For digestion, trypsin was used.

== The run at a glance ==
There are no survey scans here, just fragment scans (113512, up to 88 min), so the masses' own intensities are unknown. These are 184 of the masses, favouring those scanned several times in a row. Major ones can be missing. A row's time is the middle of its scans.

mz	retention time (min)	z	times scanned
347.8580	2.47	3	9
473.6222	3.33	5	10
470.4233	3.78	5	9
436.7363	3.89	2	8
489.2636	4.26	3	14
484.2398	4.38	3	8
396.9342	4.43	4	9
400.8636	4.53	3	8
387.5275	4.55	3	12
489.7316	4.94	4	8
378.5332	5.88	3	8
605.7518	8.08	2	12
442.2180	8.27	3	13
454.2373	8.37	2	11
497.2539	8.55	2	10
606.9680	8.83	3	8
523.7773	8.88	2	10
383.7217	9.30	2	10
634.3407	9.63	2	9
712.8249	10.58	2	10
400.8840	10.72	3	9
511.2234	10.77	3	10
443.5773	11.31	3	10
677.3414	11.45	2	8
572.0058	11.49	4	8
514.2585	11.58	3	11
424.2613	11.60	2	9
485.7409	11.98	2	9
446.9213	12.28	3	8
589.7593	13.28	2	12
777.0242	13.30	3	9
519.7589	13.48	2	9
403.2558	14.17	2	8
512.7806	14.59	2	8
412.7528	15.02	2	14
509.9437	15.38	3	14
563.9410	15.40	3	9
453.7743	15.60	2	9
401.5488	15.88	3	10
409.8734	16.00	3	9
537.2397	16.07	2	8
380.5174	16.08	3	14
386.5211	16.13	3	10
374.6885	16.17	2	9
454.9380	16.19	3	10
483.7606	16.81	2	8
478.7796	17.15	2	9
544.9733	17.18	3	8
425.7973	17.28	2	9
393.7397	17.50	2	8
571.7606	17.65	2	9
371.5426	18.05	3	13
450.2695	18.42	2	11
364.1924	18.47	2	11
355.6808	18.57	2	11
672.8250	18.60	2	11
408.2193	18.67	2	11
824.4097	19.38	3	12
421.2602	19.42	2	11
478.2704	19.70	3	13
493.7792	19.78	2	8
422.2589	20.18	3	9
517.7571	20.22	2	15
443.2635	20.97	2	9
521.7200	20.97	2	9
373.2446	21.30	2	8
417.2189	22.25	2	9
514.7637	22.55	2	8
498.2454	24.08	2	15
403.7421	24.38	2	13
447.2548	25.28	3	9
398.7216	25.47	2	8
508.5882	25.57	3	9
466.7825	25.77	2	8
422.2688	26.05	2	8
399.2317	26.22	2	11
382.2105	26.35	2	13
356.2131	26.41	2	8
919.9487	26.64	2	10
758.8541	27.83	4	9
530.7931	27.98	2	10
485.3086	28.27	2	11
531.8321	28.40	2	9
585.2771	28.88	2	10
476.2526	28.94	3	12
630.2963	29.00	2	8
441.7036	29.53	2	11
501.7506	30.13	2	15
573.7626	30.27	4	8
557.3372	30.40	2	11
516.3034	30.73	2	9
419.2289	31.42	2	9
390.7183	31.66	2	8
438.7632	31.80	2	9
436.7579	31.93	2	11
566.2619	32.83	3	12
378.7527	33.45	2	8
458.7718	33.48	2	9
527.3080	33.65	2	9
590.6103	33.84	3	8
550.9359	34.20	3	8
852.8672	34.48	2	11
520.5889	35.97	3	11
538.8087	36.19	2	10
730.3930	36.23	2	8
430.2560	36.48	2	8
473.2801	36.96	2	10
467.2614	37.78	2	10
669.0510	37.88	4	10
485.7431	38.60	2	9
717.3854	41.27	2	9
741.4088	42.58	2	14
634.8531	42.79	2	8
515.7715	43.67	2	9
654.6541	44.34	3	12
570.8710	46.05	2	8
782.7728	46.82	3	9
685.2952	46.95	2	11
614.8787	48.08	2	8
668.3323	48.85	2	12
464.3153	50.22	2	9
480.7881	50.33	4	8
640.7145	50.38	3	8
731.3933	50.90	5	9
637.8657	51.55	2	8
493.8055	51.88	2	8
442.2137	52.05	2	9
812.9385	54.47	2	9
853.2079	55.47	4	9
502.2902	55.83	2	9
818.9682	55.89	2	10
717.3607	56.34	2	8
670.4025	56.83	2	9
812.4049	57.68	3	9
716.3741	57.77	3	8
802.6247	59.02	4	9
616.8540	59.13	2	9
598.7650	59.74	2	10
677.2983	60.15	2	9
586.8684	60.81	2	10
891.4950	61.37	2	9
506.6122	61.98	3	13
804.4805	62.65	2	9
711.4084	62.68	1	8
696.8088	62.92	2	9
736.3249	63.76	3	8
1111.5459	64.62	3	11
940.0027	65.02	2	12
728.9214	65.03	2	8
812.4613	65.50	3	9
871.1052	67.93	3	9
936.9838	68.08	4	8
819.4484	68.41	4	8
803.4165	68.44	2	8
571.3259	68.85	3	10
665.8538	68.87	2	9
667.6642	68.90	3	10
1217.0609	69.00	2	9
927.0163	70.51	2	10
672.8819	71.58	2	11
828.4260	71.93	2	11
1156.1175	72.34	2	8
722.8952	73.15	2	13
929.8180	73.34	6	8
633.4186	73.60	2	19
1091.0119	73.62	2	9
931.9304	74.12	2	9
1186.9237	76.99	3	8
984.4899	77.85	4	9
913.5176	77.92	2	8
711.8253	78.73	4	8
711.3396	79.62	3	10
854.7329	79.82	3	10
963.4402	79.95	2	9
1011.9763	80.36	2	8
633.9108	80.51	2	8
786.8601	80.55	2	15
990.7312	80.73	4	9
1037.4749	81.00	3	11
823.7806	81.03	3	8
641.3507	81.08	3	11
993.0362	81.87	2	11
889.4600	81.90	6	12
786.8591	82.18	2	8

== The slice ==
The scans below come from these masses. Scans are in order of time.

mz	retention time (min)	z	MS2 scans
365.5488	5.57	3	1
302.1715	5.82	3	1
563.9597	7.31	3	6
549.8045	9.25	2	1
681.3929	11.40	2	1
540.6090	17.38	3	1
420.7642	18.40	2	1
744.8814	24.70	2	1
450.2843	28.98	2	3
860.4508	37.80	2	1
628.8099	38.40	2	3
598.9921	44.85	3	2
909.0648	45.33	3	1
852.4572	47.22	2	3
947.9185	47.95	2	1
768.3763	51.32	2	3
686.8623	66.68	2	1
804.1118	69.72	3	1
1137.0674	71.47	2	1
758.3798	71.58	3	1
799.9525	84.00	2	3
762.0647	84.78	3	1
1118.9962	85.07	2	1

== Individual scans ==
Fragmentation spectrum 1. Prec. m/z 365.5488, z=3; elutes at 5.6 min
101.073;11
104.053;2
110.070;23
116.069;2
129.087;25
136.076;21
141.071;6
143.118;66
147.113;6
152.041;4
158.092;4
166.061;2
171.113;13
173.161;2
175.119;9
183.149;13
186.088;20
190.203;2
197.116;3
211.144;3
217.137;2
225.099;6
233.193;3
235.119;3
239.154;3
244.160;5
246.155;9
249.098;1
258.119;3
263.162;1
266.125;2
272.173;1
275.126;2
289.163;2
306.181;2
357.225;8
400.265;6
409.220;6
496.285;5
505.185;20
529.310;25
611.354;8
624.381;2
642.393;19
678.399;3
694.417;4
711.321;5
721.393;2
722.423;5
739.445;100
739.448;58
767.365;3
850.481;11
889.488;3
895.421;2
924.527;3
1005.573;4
Fragment matches: 147.11 y1 | 400.27 y3 | 529.31 y4 | 642.39 y5 | 739.45 y6 | 924.53 y8 | 171.11 b2 | 624.38 y5-H2O | 722.42 y6-NH3 | 850.48 y7-NH3 | 143.12 a2 | 158.09 int. GQ-CO | 183.15 int. PI-CO | 186.09 int. GQ | 211.14 int. PI | 496.29 int. PIER
ID: AVGQPIERPK (very high)

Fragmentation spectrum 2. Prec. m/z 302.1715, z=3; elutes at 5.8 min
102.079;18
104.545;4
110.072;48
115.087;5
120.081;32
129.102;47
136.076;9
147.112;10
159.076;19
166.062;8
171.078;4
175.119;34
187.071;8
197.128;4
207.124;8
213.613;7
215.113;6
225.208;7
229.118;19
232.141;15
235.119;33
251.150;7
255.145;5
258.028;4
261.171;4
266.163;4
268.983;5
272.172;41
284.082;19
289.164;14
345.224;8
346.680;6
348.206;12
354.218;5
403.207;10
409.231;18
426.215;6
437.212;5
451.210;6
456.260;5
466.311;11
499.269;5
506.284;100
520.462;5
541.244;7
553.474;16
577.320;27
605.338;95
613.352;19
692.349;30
Fragment matches: 175.12 y1 | 272.17 y2 | 409.23 y3 | 506.28 y4 | 577.32 y5 | 289.16 y5 2+ | 692.35 y6 | 346.68 y6 2+ | 255.15 y2-NH3 | 403.21 int. APHP | 110.07 imm H
ID: VLDAPHPR (very high)

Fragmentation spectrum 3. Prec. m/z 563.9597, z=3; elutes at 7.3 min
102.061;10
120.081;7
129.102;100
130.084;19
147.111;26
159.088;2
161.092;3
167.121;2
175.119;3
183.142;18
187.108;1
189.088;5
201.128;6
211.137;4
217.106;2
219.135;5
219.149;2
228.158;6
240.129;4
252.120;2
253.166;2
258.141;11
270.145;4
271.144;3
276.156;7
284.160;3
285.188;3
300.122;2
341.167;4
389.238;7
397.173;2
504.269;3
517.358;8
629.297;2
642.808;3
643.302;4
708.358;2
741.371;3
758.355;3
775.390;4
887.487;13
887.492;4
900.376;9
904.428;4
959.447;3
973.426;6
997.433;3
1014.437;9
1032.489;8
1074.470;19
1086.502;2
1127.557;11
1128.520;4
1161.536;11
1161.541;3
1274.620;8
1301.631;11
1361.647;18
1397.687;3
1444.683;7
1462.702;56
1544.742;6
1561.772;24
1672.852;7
Fragment matches: 147.11 y1 | 276.16 y2 | 389.24 y3 | 504.27 y4 | 775.39 y6 | 904.43 y7 | 1032.49 y8 | 1161.54 y9 | 1274.62 y10 | 1361.65 y11 | 1462.70 y12 | 1561.77 y13 | 1301.63 b11 | 129.10 y1-H2O | 130.08 y1-NH3 | 258.14 y2-H2O | 758.36 y6-NH3 | 629.30 y10-NH3 2+ | 1444.68 y12-H2O | 1544.74 y13-NH3 | 642.81 b11-NH3 2+ | 1397.69 b12-NH3 | 161.09 int. TS-CO | 189.09 int. TS
ID: KVTSLEQERDDLEK (very high)

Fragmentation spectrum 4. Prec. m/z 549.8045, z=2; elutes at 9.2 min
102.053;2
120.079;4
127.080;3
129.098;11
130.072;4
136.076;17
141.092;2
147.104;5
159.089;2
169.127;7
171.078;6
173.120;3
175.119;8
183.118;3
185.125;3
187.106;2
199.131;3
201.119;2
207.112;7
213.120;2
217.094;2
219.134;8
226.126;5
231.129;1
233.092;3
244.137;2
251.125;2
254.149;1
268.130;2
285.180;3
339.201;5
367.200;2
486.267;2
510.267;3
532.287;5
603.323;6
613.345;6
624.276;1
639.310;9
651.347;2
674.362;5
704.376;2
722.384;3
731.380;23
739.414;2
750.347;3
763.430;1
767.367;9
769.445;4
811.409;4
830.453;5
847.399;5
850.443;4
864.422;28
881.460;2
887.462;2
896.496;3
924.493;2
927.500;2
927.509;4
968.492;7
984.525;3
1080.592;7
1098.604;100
Fragment matches: 175.12 y1 | 613.35 y5 | 769.45 y6 | 486.27 b4 | 811.41 b7 | 924.49 b8 | 881.46 y7-NH3 | 968.49 y8-NH3 | 896.50 a8 | 1098.60 parent
ID: ISERPNNIR (moderate)

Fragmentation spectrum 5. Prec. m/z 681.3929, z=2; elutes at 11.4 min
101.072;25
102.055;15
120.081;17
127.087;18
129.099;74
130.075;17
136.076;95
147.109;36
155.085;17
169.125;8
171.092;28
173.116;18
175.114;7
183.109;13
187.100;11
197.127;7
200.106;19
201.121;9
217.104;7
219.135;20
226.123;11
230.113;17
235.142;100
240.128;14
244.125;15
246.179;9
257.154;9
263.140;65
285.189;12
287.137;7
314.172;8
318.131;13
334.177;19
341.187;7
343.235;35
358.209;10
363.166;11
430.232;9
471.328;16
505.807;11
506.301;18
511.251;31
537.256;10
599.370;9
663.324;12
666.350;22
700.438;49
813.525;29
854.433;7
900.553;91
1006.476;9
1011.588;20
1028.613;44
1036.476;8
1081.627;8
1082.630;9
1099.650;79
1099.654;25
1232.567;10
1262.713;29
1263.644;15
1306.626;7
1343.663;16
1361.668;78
Fragment matches: 246.18 y2 | 343.24 y3 | 471.33 y4 | 700.44 y6 | 813.53 y7 | 900.55 y8 | 1028.61 y9 | 1099.65 y10 | 1262.71 y11 | 263.14 b2 | 334.18 b3 | 1011.59 y9-NH3 | 505.81 y9-H2O 2+ | 506.30 y9-NH3 2+ | 1082.63 y10-NH3 | 235.14 a2 | 230.11 int. TQ | 287.14 int. AQS | 358.21 int. TQK | 363.17 int. YAQ | 430.23 int. QSIT | 101.07 imm Q | 136.08 imm Y
ID: VYAQSITQKPVK (very high)

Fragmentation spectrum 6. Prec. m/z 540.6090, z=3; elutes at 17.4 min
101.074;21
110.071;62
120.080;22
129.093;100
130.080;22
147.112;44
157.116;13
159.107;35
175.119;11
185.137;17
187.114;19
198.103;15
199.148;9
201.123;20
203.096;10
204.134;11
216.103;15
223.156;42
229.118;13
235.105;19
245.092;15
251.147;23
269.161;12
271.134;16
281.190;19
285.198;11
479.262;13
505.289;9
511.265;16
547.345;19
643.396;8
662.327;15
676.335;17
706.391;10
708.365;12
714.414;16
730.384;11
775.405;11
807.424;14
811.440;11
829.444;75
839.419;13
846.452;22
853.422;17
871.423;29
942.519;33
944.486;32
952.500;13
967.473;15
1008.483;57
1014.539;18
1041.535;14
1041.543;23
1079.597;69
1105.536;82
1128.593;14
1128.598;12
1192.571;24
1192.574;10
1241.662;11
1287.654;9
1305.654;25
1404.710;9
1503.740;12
Fragment matches: 147.11 y1 | 708.37 y6 | 871.42 y7 | 1008.48 y8 | 1105.54 y9 | 1192.57 y10 | 1305.65 y11 | 1404.71 y12 | 807.42 y7-CH4SO | 853.42 y7-H2O | 944.49 y8-CH4SO | 1041.54 y9-CH4SO | 1241.66 y11-CH4SO | 1287.65 y11-H2O | 110.07 imm H
ID: AGSVISPHYDSM(+15.99)LVK (very high)

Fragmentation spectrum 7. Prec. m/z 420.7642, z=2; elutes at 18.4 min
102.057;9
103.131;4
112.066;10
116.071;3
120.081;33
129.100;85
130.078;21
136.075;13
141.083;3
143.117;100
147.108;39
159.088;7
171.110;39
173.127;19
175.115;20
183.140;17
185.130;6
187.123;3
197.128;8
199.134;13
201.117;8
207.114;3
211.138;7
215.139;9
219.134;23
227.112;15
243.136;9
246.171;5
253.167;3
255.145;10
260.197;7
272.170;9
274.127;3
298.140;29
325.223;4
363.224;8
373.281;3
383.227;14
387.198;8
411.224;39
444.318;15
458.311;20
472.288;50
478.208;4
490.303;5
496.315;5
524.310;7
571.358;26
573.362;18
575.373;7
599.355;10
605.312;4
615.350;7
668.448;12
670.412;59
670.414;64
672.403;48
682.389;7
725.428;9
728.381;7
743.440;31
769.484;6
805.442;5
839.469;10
Fragment matches: 260.20 y2 | 373.28 y3 | 444.32 y4 | 573.36 y5 | 670.41 y6 | 769.48 y7 | 171.11 b2 | 143.12 a2 | 298.14 int. PEA | 411.22 int. PEAL | 524.31 int. PEALI | 102.06 imm E
ID: AVPEALIK (very high)

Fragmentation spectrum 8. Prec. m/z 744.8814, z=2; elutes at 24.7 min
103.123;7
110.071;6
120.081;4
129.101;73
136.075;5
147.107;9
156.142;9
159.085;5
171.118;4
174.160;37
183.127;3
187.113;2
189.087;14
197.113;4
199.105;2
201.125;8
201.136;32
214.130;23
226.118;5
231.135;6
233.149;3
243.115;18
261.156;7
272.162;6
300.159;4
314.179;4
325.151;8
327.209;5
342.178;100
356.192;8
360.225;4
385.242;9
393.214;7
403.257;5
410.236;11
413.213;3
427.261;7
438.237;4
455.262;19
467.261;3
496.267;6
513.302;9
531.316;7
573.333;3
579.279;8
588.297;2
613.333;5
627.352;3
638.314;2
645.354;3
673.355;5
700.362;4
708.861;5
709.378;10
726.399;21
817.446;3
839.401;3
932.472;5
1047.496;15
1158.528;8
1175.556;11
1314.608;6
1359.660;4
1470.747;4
Fragment matches: 261.16 y2 | 360.23 y3 | 817.45 y7 | 932.47 y8 | 1047.50 y9 | 1175.56 y10 | 201.13 b2 | 129.10 y1-H2O | 1158.53 y10-NH3 | 579.28 y10-H2O 2+
ID: LSIQDDEQSLVNK (high)

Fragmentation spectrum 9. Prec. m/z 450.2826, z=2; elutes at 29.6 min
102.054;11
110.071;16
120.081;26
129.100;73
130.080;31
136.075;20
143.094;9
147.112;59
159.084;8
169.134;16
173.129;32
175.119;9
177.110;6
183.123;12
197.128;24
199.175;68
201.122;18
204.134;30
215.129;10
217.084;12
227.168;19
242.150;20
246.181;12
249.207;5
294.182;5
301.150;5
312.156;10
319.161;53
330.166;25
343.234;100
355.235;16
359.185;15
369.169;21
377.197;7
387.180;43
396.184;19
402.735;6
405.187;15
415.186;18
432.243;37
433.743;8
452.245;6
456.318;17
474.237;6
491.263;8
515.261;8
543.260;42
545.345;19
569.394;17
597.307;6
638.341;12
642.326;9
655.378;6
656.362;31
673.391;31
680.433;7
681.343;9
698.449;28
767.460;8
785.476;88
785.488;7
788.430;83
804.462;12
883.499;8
Fragment matches: 147.11 y1 | 246.18 y2 | 343.23 y3 | 456.32 y4 | 698.45 y6 | 785.48 y7 | 201.12 b2 | 330.17 b3 | 680.43 y6-H2O | 767.46 y7-H2O | 312.16 b3-H2O | 173.13 a2 | 102.05 imm E
ID: LSELLPVK via the M+1 peak (high)

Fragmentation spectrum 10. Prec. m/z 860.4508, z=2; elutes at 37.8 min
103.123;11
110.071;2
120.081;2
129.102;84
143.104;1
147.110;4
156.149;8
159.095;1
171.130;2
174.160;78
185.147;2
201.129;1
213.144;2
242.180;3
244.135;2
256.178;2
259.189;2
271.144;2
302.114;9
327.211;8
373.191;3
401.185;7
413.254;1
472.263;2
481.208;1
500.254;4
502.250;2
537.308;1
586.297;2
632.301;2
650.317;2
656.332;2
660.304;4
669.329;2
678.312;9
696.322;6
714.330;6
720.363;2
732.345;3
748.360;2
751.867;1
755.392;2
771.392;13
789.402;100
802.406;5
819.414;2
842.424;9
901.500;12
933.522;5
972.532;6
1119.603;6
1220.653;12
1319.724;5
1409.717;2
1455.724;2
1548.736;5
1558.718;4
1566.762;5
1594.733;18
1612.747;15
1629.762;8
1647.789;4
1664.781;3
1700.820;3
Fragment matches: -
ID: none found

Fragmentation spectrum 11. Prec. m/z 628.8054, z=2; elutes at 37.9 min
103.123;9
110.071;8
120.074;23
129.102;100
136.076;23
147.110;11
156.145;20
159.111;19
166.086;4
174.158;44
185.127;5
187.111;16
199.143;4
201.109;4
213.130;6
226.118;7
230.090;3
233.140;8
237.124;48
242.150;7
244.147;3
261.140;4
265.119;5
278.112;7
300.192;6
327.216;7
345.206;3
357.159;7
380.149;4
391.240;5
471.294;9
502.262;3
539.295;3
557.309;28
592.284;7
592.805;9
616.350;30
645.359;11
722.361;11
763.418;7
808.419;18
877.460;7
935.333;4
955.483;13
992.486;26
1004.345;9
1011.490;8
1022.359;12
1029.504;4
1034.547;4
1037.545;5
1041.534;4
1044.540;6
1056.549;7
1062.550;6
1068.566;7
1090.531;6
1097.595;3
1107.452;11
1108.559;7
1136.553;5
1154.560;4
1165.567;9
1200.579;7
Fragment matches: 147.11 y1 | 391.24 y3 | 616.35 y5 | 763.42 y6 | 877.46 y7 | 992.49 y8 | 265.12 b2 | 380.15 b3 | 129.10 y1-H2O | 237.12 a2 | 357.16 int. PQM | 136.08 imm Y
ID: TYDNFPQMLK (very high)

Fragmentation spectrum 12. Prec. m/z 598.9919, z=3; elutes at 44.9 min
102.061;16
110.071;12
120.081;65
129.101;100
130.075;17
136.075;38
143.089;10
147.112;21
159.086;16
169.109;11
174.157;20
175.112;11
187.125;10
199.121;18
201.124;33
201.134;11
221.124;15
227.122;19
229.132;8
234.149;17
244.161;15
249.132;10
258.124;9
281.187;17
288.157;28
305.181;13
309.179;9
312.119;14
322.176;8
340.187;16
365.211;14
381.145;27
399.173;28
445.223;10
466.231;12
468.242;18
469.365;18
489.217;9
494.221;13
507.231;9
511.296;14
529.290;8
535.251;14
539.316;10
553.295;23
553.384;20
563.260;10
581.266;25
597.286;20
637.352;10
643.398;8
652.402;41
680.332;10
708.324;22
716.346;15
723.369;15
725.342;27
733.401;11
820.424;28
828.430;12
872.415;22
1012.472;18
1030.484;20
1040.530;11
Fragment matches: 147.11 y1 | 305.18 y3 | 468.24 y4 | 597.29 y5 | 725.34 y6 | 872.42 y7 | 1030.48 y9 | 539.32 b5 | 652.40 b6 | 129.10 y1-H2O | 288.16 y3-NH3 | 708.32 y6-NH3 | 1012.47 y9-H2O | 507.23 y9-NH3 2+ | 322.18 int. PEL-H2O | 340.19 int. PEL | 120.08 imm F | 136.08 imm Y
ID: ALKPELLGTFQEYASK (very high)

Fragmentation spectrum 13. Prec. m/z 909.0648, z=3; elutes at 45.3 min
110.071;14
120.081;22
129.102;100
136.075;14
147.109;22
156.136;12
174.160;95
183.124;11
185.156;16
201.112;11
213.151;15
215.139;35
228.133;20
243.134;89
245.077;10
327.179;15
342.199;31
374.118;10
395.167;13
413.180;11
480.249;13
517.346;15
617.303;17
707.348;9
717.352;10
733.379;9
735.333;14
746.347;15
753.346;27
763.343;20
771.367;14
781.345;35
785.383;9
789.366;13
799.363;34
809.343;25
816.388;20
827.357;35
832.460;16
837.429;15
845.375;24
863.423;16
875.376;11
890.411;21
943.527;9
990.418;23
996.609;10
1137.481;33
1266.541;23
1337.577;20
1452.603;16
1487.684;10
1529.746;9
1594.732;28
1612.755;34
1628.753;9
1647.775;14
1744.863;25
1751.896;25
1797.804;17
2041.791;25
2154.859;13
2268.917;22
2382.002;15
Fragment matches: 480.25 y4 | 617.30 y5 | 746.35 y6 | 875.38 y7 | 990.42 y8 | 1137.48 y9 | 1266.54 y10 | 1337.58 y11 | 1452.60 y12 | 2041.79 y17 | 2154.86 y18 | 2268.92 y19 | 2382.00 y20 | 243.13 b2 | 342.20 b3 | 129.10 y1-H2O | 215.14 a2 | 374.12 int. DEE | 110.07 imm H | 120.08 imm F
ID: LEVLNIDEESEDAEFDEEHGFEK via the M+2 peak (moderate); or LEVLN(+0.98)IDEESEDAEFDEEHGFEK via the M+1 peak (very low)
Deamidation and a 13C precursor both add about 1 Da.

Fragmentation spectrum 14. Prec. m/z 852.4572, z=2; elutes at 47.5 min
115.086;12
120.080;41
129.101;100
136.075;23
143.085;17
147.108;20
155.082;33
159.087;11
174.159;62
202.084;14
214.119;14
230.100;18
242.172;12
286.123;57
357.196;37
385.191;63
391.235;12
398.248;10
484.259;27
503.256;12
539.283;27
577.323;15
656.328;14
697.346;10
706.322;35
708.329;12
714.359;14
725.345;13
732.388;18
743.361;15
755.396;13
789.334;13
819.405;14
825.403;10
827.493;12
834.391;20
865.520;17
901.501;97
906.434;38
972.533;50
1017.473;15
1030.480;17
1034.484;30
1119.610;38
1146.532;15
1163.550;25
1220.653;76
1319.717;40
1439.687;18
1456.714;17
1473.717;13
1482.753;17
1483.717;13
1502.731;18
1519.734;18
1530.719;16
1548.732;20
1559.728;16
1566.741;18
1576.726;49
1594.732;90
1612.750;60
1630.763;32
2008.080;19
Fragment matches: -
ID: unassigned

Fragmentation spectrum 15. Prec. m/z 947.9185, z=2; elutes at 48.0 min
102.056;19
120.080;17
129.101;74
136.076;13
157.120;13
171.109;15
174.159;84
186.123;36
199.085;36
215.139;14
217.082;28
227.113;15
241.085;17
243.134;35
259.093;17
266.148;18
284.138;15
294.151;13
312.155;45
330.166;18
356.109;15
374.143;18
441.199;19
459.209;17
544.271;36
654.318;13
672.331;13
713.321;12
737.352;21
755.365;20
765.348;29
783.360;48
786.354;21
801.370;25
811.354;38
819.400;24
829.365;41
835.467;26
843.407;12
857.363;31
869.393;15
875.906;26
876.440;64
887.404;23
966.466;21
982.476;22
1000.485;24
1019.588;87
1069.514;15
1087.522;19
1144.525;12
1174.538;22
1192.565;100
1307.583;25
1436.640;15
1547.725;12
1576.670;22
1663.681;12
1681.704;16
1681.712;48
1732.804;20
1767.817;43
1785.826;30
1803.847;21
Fragment matches: 544.27 y5 | 672.33 y6 | 819.40 y7 | 966.47 y8 | 1192.57 y10 | 1307.58 y11 | 1436.64 y12 | 217.08 b2 | 330.17 b3 | 459.21 b4 | 654.32 y6-H2O | 312.16 b3-H2O | 441.20 b4-H2O | 102.06 a1 | 786.35 int. PEFFQH | 120.08 imm F
ID: ESLEEDPEFFQHTLSS (very high)

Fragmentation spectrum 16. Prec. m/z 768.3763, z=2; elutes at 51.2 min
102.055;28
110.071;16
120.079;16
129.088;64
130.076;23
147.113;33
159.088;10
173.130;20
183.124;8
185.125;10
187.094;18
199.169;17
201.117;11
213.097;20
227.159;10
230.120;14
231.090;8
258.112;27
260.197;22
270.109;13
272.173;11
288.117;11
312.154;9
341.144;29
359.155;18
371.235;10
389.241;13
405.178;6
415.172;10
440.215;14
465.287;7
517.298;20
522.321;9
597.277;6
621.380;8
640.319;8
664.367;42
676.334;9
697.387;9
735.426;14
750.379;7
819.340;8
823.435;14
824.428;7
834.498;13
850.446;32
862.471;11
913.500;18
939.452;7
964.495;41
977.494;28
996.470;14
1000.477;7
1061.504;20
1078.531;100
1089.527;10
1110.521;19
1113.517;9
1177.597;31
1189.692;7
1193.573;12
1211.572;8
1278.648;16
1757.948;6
Fragment matches: 147.11 y1 | 260.20 y2 | 389.24 y3 | 517.30 y4 | 664.37 y5 | 850.45 y6 | 964.50 y7 | 1078.53 y8 | 1177.60 y9 | 1278.65 y10 | 359.16 b4 | 1061.50 y8-NH3 | 341.14 b4-H2O | 440.22 b5-H2O | 270.11 int. GET-H2O | 288.12 int. GET | 405.18 int. FQE | 415.17 int. NNW | 102.06 imm E | 120.08 imm F
ID: AGETVNNWFQELK (very high)

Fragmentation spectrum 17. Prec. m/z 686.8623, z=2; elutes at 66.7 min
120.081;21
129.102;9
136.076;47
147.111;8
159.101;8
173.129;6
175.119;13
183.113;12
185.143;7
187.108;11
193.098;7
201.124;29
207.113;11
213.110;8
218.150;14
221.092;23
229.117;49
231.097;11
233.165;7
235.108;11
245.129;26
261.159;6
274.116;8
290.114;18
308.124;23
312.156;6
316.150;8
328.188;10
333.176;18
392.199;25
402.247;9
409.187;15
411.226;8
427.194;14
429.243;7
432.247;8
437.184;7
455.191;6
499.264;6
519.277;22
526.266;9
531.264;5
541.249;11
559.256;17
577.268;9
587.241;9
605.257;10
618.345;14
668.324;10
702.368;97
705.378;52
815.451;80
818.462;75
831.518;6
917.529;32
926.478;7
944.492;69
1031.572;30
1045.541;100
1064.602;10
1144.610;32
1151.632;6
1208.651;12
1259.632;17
Fragment matches: 175.12 y1 | 402.25 y3 | 702.37 y5 | 815.45 y6 | 944.49 y7 | 1045.54 y8 | 1144.61 y9 | 1259.63 y10 | 229.12 b2 | 328.19 b3 | 499.26 y4-NH3 | 926.48 y7-H2O | 411.23 b4-H2O | 201.12 a2 | 231.10 int. TE | 316.15 int. DVT
ID: LDVTELWNNLR (very high)

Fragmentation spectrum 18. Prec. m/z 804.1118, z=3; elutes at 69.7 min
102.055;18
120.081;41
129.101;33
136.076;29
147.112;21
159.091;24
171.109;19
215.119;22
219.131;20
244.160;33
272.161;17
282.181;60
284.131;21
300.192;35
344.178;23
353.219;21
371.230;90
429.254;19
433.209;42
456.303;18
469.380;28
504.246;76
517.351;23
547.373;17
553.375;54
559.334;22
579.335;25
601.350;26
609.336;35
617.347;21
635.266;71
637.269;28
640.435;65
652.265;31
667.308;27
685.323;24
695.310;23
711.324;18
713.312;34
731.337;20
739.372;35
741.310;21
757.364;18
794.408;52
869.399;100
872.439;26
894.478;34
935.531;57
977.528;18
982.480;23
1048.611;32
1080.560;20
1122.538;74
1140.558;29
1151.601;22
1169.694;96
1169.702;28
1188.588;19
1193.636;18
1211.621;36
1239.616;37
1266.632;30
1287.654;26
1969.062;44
Fragment matches: 147.11 y1 | 640.44 y6 | 1169.69 y11 | 869.40 b7 | 982.48 b8 | 1140.56 b10 | 1239.62 b11 | 129.10 y1-H2O | 300.19 y3-NH3 | 1122.54 b10-H2O | 102.06 a1 | 1211.62 a11 | 272.16 int. IAS | 371.23 int. IASV | 433.21 int. DAFV | 120.08 imm F
ID: ERPEVEEIASVPDAFVPIIGIK via the M+2 peak (high)

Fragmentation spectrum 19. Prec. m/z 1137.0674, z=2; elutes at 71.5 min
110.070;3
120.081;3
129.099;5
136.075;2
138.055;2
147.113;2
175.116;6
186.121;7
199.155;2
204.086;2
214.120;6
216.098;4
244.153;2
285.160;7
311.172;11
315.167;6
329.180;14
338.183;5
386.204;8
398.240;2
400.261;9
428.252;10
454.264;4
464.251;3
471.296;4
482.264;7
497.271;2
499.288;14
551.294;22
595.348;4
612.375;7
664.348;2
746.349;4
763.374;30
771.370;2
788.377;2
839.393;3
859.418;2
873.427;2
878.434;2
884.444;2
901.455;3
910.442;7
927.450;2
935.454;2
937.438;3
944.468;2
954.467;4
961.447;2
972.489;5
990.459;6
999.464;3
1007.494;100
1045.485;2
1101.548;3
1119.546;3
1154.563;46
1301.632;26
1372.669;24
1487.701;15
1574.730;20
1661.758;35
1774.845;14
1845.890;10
Fragment matches: 175.12 y1 | 338.18 y2 | 551.29 y4 | 763.37 y6 | 910.44 y7 | 1007.49 y8 | 1154.56 y9 | 1301.63 y10 | 1372.67 y11 | 1487.70 y12 | 1574.73 y13 | 1661.76 y14 | 1774.85 y15 | 1845.89 y16 | 329.18 b3 | 428.25 b4 | 499.29 b5 | 612.38 b6 | 901.46 b9 | 746.35 y6-NH3 | 990.46 y8-NH3 | 311.17 b3-H2O | 482.26 b5-NH3 | 595.35 b6-NH3 | 884.44 b9-NH3 | 1101.55 b11-H2O | 471.30 a5 | 214.12 int. NV | 216.10 int. TN | 315.17 int. TNV | 386.20 int. TNVA | 398.24 int. NVAL | 120.08 imm F | 136.08 imm Y
ID: LTNVALSSDAFFPFPDNVYR (very high)

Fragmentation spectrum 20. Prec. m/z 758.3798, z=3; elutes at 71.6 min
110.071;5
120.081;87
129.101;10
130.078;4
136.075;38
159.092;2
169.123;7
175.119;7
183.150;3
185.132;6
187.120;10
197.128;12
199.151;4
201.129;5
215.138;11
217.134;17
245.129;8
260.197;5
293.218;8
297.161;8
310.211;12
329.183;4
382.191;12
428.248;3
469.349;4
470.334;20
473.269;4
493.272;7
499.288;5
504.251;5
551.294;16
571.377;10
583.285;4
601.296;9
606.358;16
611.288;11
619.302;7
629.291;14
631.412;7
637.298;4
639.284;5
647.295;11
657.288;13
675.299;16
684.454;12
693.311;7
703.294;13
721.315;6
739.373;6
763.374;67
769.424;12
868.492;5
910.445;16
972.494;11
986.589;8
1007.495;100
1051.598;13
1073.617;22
The same neutral mass as scan 19, at another charge and at about the same time. Shared peaks include scan 19's b3, b4, b5, y1, y4, y6, y7 and y8.
Fragment matches: 175.12 y1 | 551.29 y4 | 763.37 y6 | 382.19 y6 2+ | 910.45 y7 | 1007.50 y8 | 504.25 y8 2+ | 215.14 b2 | 329.18 b3 | 428.25 b4 | 499.29 b5 | 972.49 b10 | 197.13 b2-H2O | 217.13 int. FP-CO | 245.13 int. FP | 120.08 imm F | 136.08 imm Y
ID: LTNVALSSDAFFPFPDNVYR (very high)

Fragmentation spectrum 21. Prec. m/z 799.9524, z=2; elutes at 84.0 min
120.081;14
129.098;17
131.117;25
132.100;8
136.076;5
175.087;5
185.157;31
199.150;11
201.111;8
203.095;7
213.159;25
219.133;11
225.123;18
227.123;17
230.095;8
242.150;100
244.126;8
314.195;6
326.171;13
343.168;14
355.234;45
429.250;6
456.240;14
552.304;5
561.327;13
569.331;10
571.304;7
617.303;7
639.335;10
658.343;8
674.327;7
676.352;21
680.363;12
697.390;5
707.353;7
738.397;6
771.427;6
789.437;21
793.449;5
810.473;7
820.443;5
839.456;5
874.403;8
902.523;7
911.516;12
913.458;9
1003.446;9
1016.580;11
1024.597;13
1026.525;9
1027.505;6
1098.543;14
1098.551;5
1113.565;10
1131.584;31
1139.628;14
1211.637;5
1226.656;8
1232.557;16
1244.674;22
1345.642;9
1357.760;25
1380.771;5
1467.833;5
Fragment matches: 132.10 y1 | 219.13 y2 | 561.33 y5 | 676.35 y6 | 789.44 y7 | 902.52 y8 | 1016.58 y9 | 1131.58 y10 | 1244.67 y11 | 1357.76 y12 | 242.15 b2 | 355.23 b3 | 697.39 b6 | 810.47 b7 | 1380.77 b12 | 658.34 y6-H2O | 771.43 y7-H2O | 1113.57 y10-H2O | 1226.66 y11-H2O | 225.12 b2-NH3 | 680.36 b6-NH3 | 793.45 b7-NH3
ID: IQLIDNLLDKVDSI (low); or IQLIDNLLDKVDSL (low)
Mass alone cannot separate the I and L versions.

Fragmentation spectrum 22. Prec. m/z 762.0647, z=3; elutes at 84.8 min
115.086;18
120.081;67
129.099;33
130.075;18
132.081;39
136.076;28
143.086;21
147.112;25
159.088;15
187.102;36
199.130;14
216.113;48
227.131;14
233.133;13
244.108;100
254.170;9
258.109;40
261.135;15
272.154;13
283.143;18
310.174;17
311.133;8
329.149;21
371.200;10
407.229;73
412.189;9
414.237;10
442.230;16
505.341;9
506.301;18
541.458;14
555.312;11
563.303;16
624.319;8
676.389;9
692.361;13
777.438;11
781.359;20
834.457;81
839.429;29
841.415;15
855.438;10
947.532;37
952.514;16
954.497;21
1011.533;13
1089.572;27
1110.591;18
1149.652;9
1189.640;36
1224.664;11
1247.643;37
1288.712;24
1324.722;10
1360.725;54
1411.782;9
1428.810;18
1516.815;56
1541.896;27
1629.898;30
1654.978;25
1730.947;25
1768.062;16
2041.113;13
Fragment matches: 147.11 y1 | 310.17 y2 | 407.23 y3 | 506.30 y4 | 692.36 y6 | 839.43 y7 | 952.51 y8 | 1089.57 y9 | 1247.64 y11 | 624.32 y11 2+ | 1360.73 y12 | 1516.82 y14 | 1629.90 y15 | 1730.95 y16 | 244.11 b2 | 216.11 a2 | 412.19 int. FYT | 120.08 imm F | 136.08 imm Y
ID: GWFYTLGVLGTHLFGEVPYK (very high)

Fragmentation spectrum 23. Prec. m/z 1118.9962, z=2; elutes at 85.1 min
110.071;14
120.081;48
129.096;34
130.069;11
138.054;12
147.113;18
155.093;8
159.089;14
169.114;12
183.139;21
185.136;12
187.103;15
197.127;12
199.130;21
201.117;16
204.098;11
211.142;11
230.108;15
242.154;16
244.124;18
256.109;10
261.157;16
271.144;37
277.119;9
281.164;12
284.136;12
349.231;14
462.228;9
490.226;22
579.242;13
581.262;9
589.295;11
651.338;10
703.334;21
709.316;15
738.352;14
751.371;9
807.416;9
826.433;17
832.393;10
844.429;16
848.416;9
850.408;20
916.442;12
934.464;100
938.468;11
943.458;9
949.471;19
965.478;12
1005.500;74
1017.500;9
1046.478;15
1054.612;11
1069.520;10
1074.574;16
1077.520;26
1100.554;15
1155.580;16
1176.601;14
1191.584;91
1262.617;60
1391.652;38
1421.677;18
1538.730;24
Fragment matches: 462.23 y4 | 738.35 y6 | 934.46 y8 | 1005.50 y9 | 1191.58 y10 | 1262.62 y11 | 1391.65 y12 | 1538.73 y13 | 916.44 y8-H2O | 120.08 imm F
ID: GTDYDFFEAWAPVFESEAR (high)

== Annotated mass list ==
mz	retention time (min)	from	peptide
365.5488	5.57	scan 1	AVGQPIERPK
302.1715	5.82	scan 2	VLDAPHPR
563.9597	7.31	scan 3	KVTSLEQERDDLEK
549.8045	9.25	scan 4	ISERPNNIR (uncertain)
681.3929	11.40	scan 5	VYAQSITQKPVK
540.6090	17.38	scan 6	AGSVISPHYDSM(+15.99)LVK
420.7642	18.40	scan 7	AVPEALIK
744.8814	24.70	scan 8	LSIQDDEQSLVNK
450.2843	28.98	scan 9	LSELLPVK via the M+1 peak
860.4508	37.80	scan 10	not assigned
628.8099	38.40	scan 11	TYDNFPQMLK
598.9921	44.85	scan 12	ALKPELLGTFQEYASK
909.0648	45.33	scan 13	LEVLNIDEESEDAEFDEEHGFEK via the M+2 peak (uncertain)
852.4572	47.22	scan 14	not assigned
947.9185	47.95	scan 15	ESLEEDPEFFQHTLSS
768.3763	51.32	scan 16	AGETVNNWFQELK
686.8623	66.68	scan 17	LDVTELWNNLR
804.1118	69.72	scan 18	ERPEVEEIASVPDAFVPIIGIK via the M+2 peak
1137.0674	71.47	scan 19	LTNVALSSDAFFPFPDNVYR
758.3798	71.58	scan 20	LTNVALSSDAFFPFPDNVYR
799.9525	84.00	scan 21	IQLIDNLLDKVDSI (I or L uncertain)
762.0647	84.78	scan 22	GWFYTLGVLGTHLFGEVPYK
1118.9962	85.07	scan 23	GTDYDFFEAWAPVFESEAR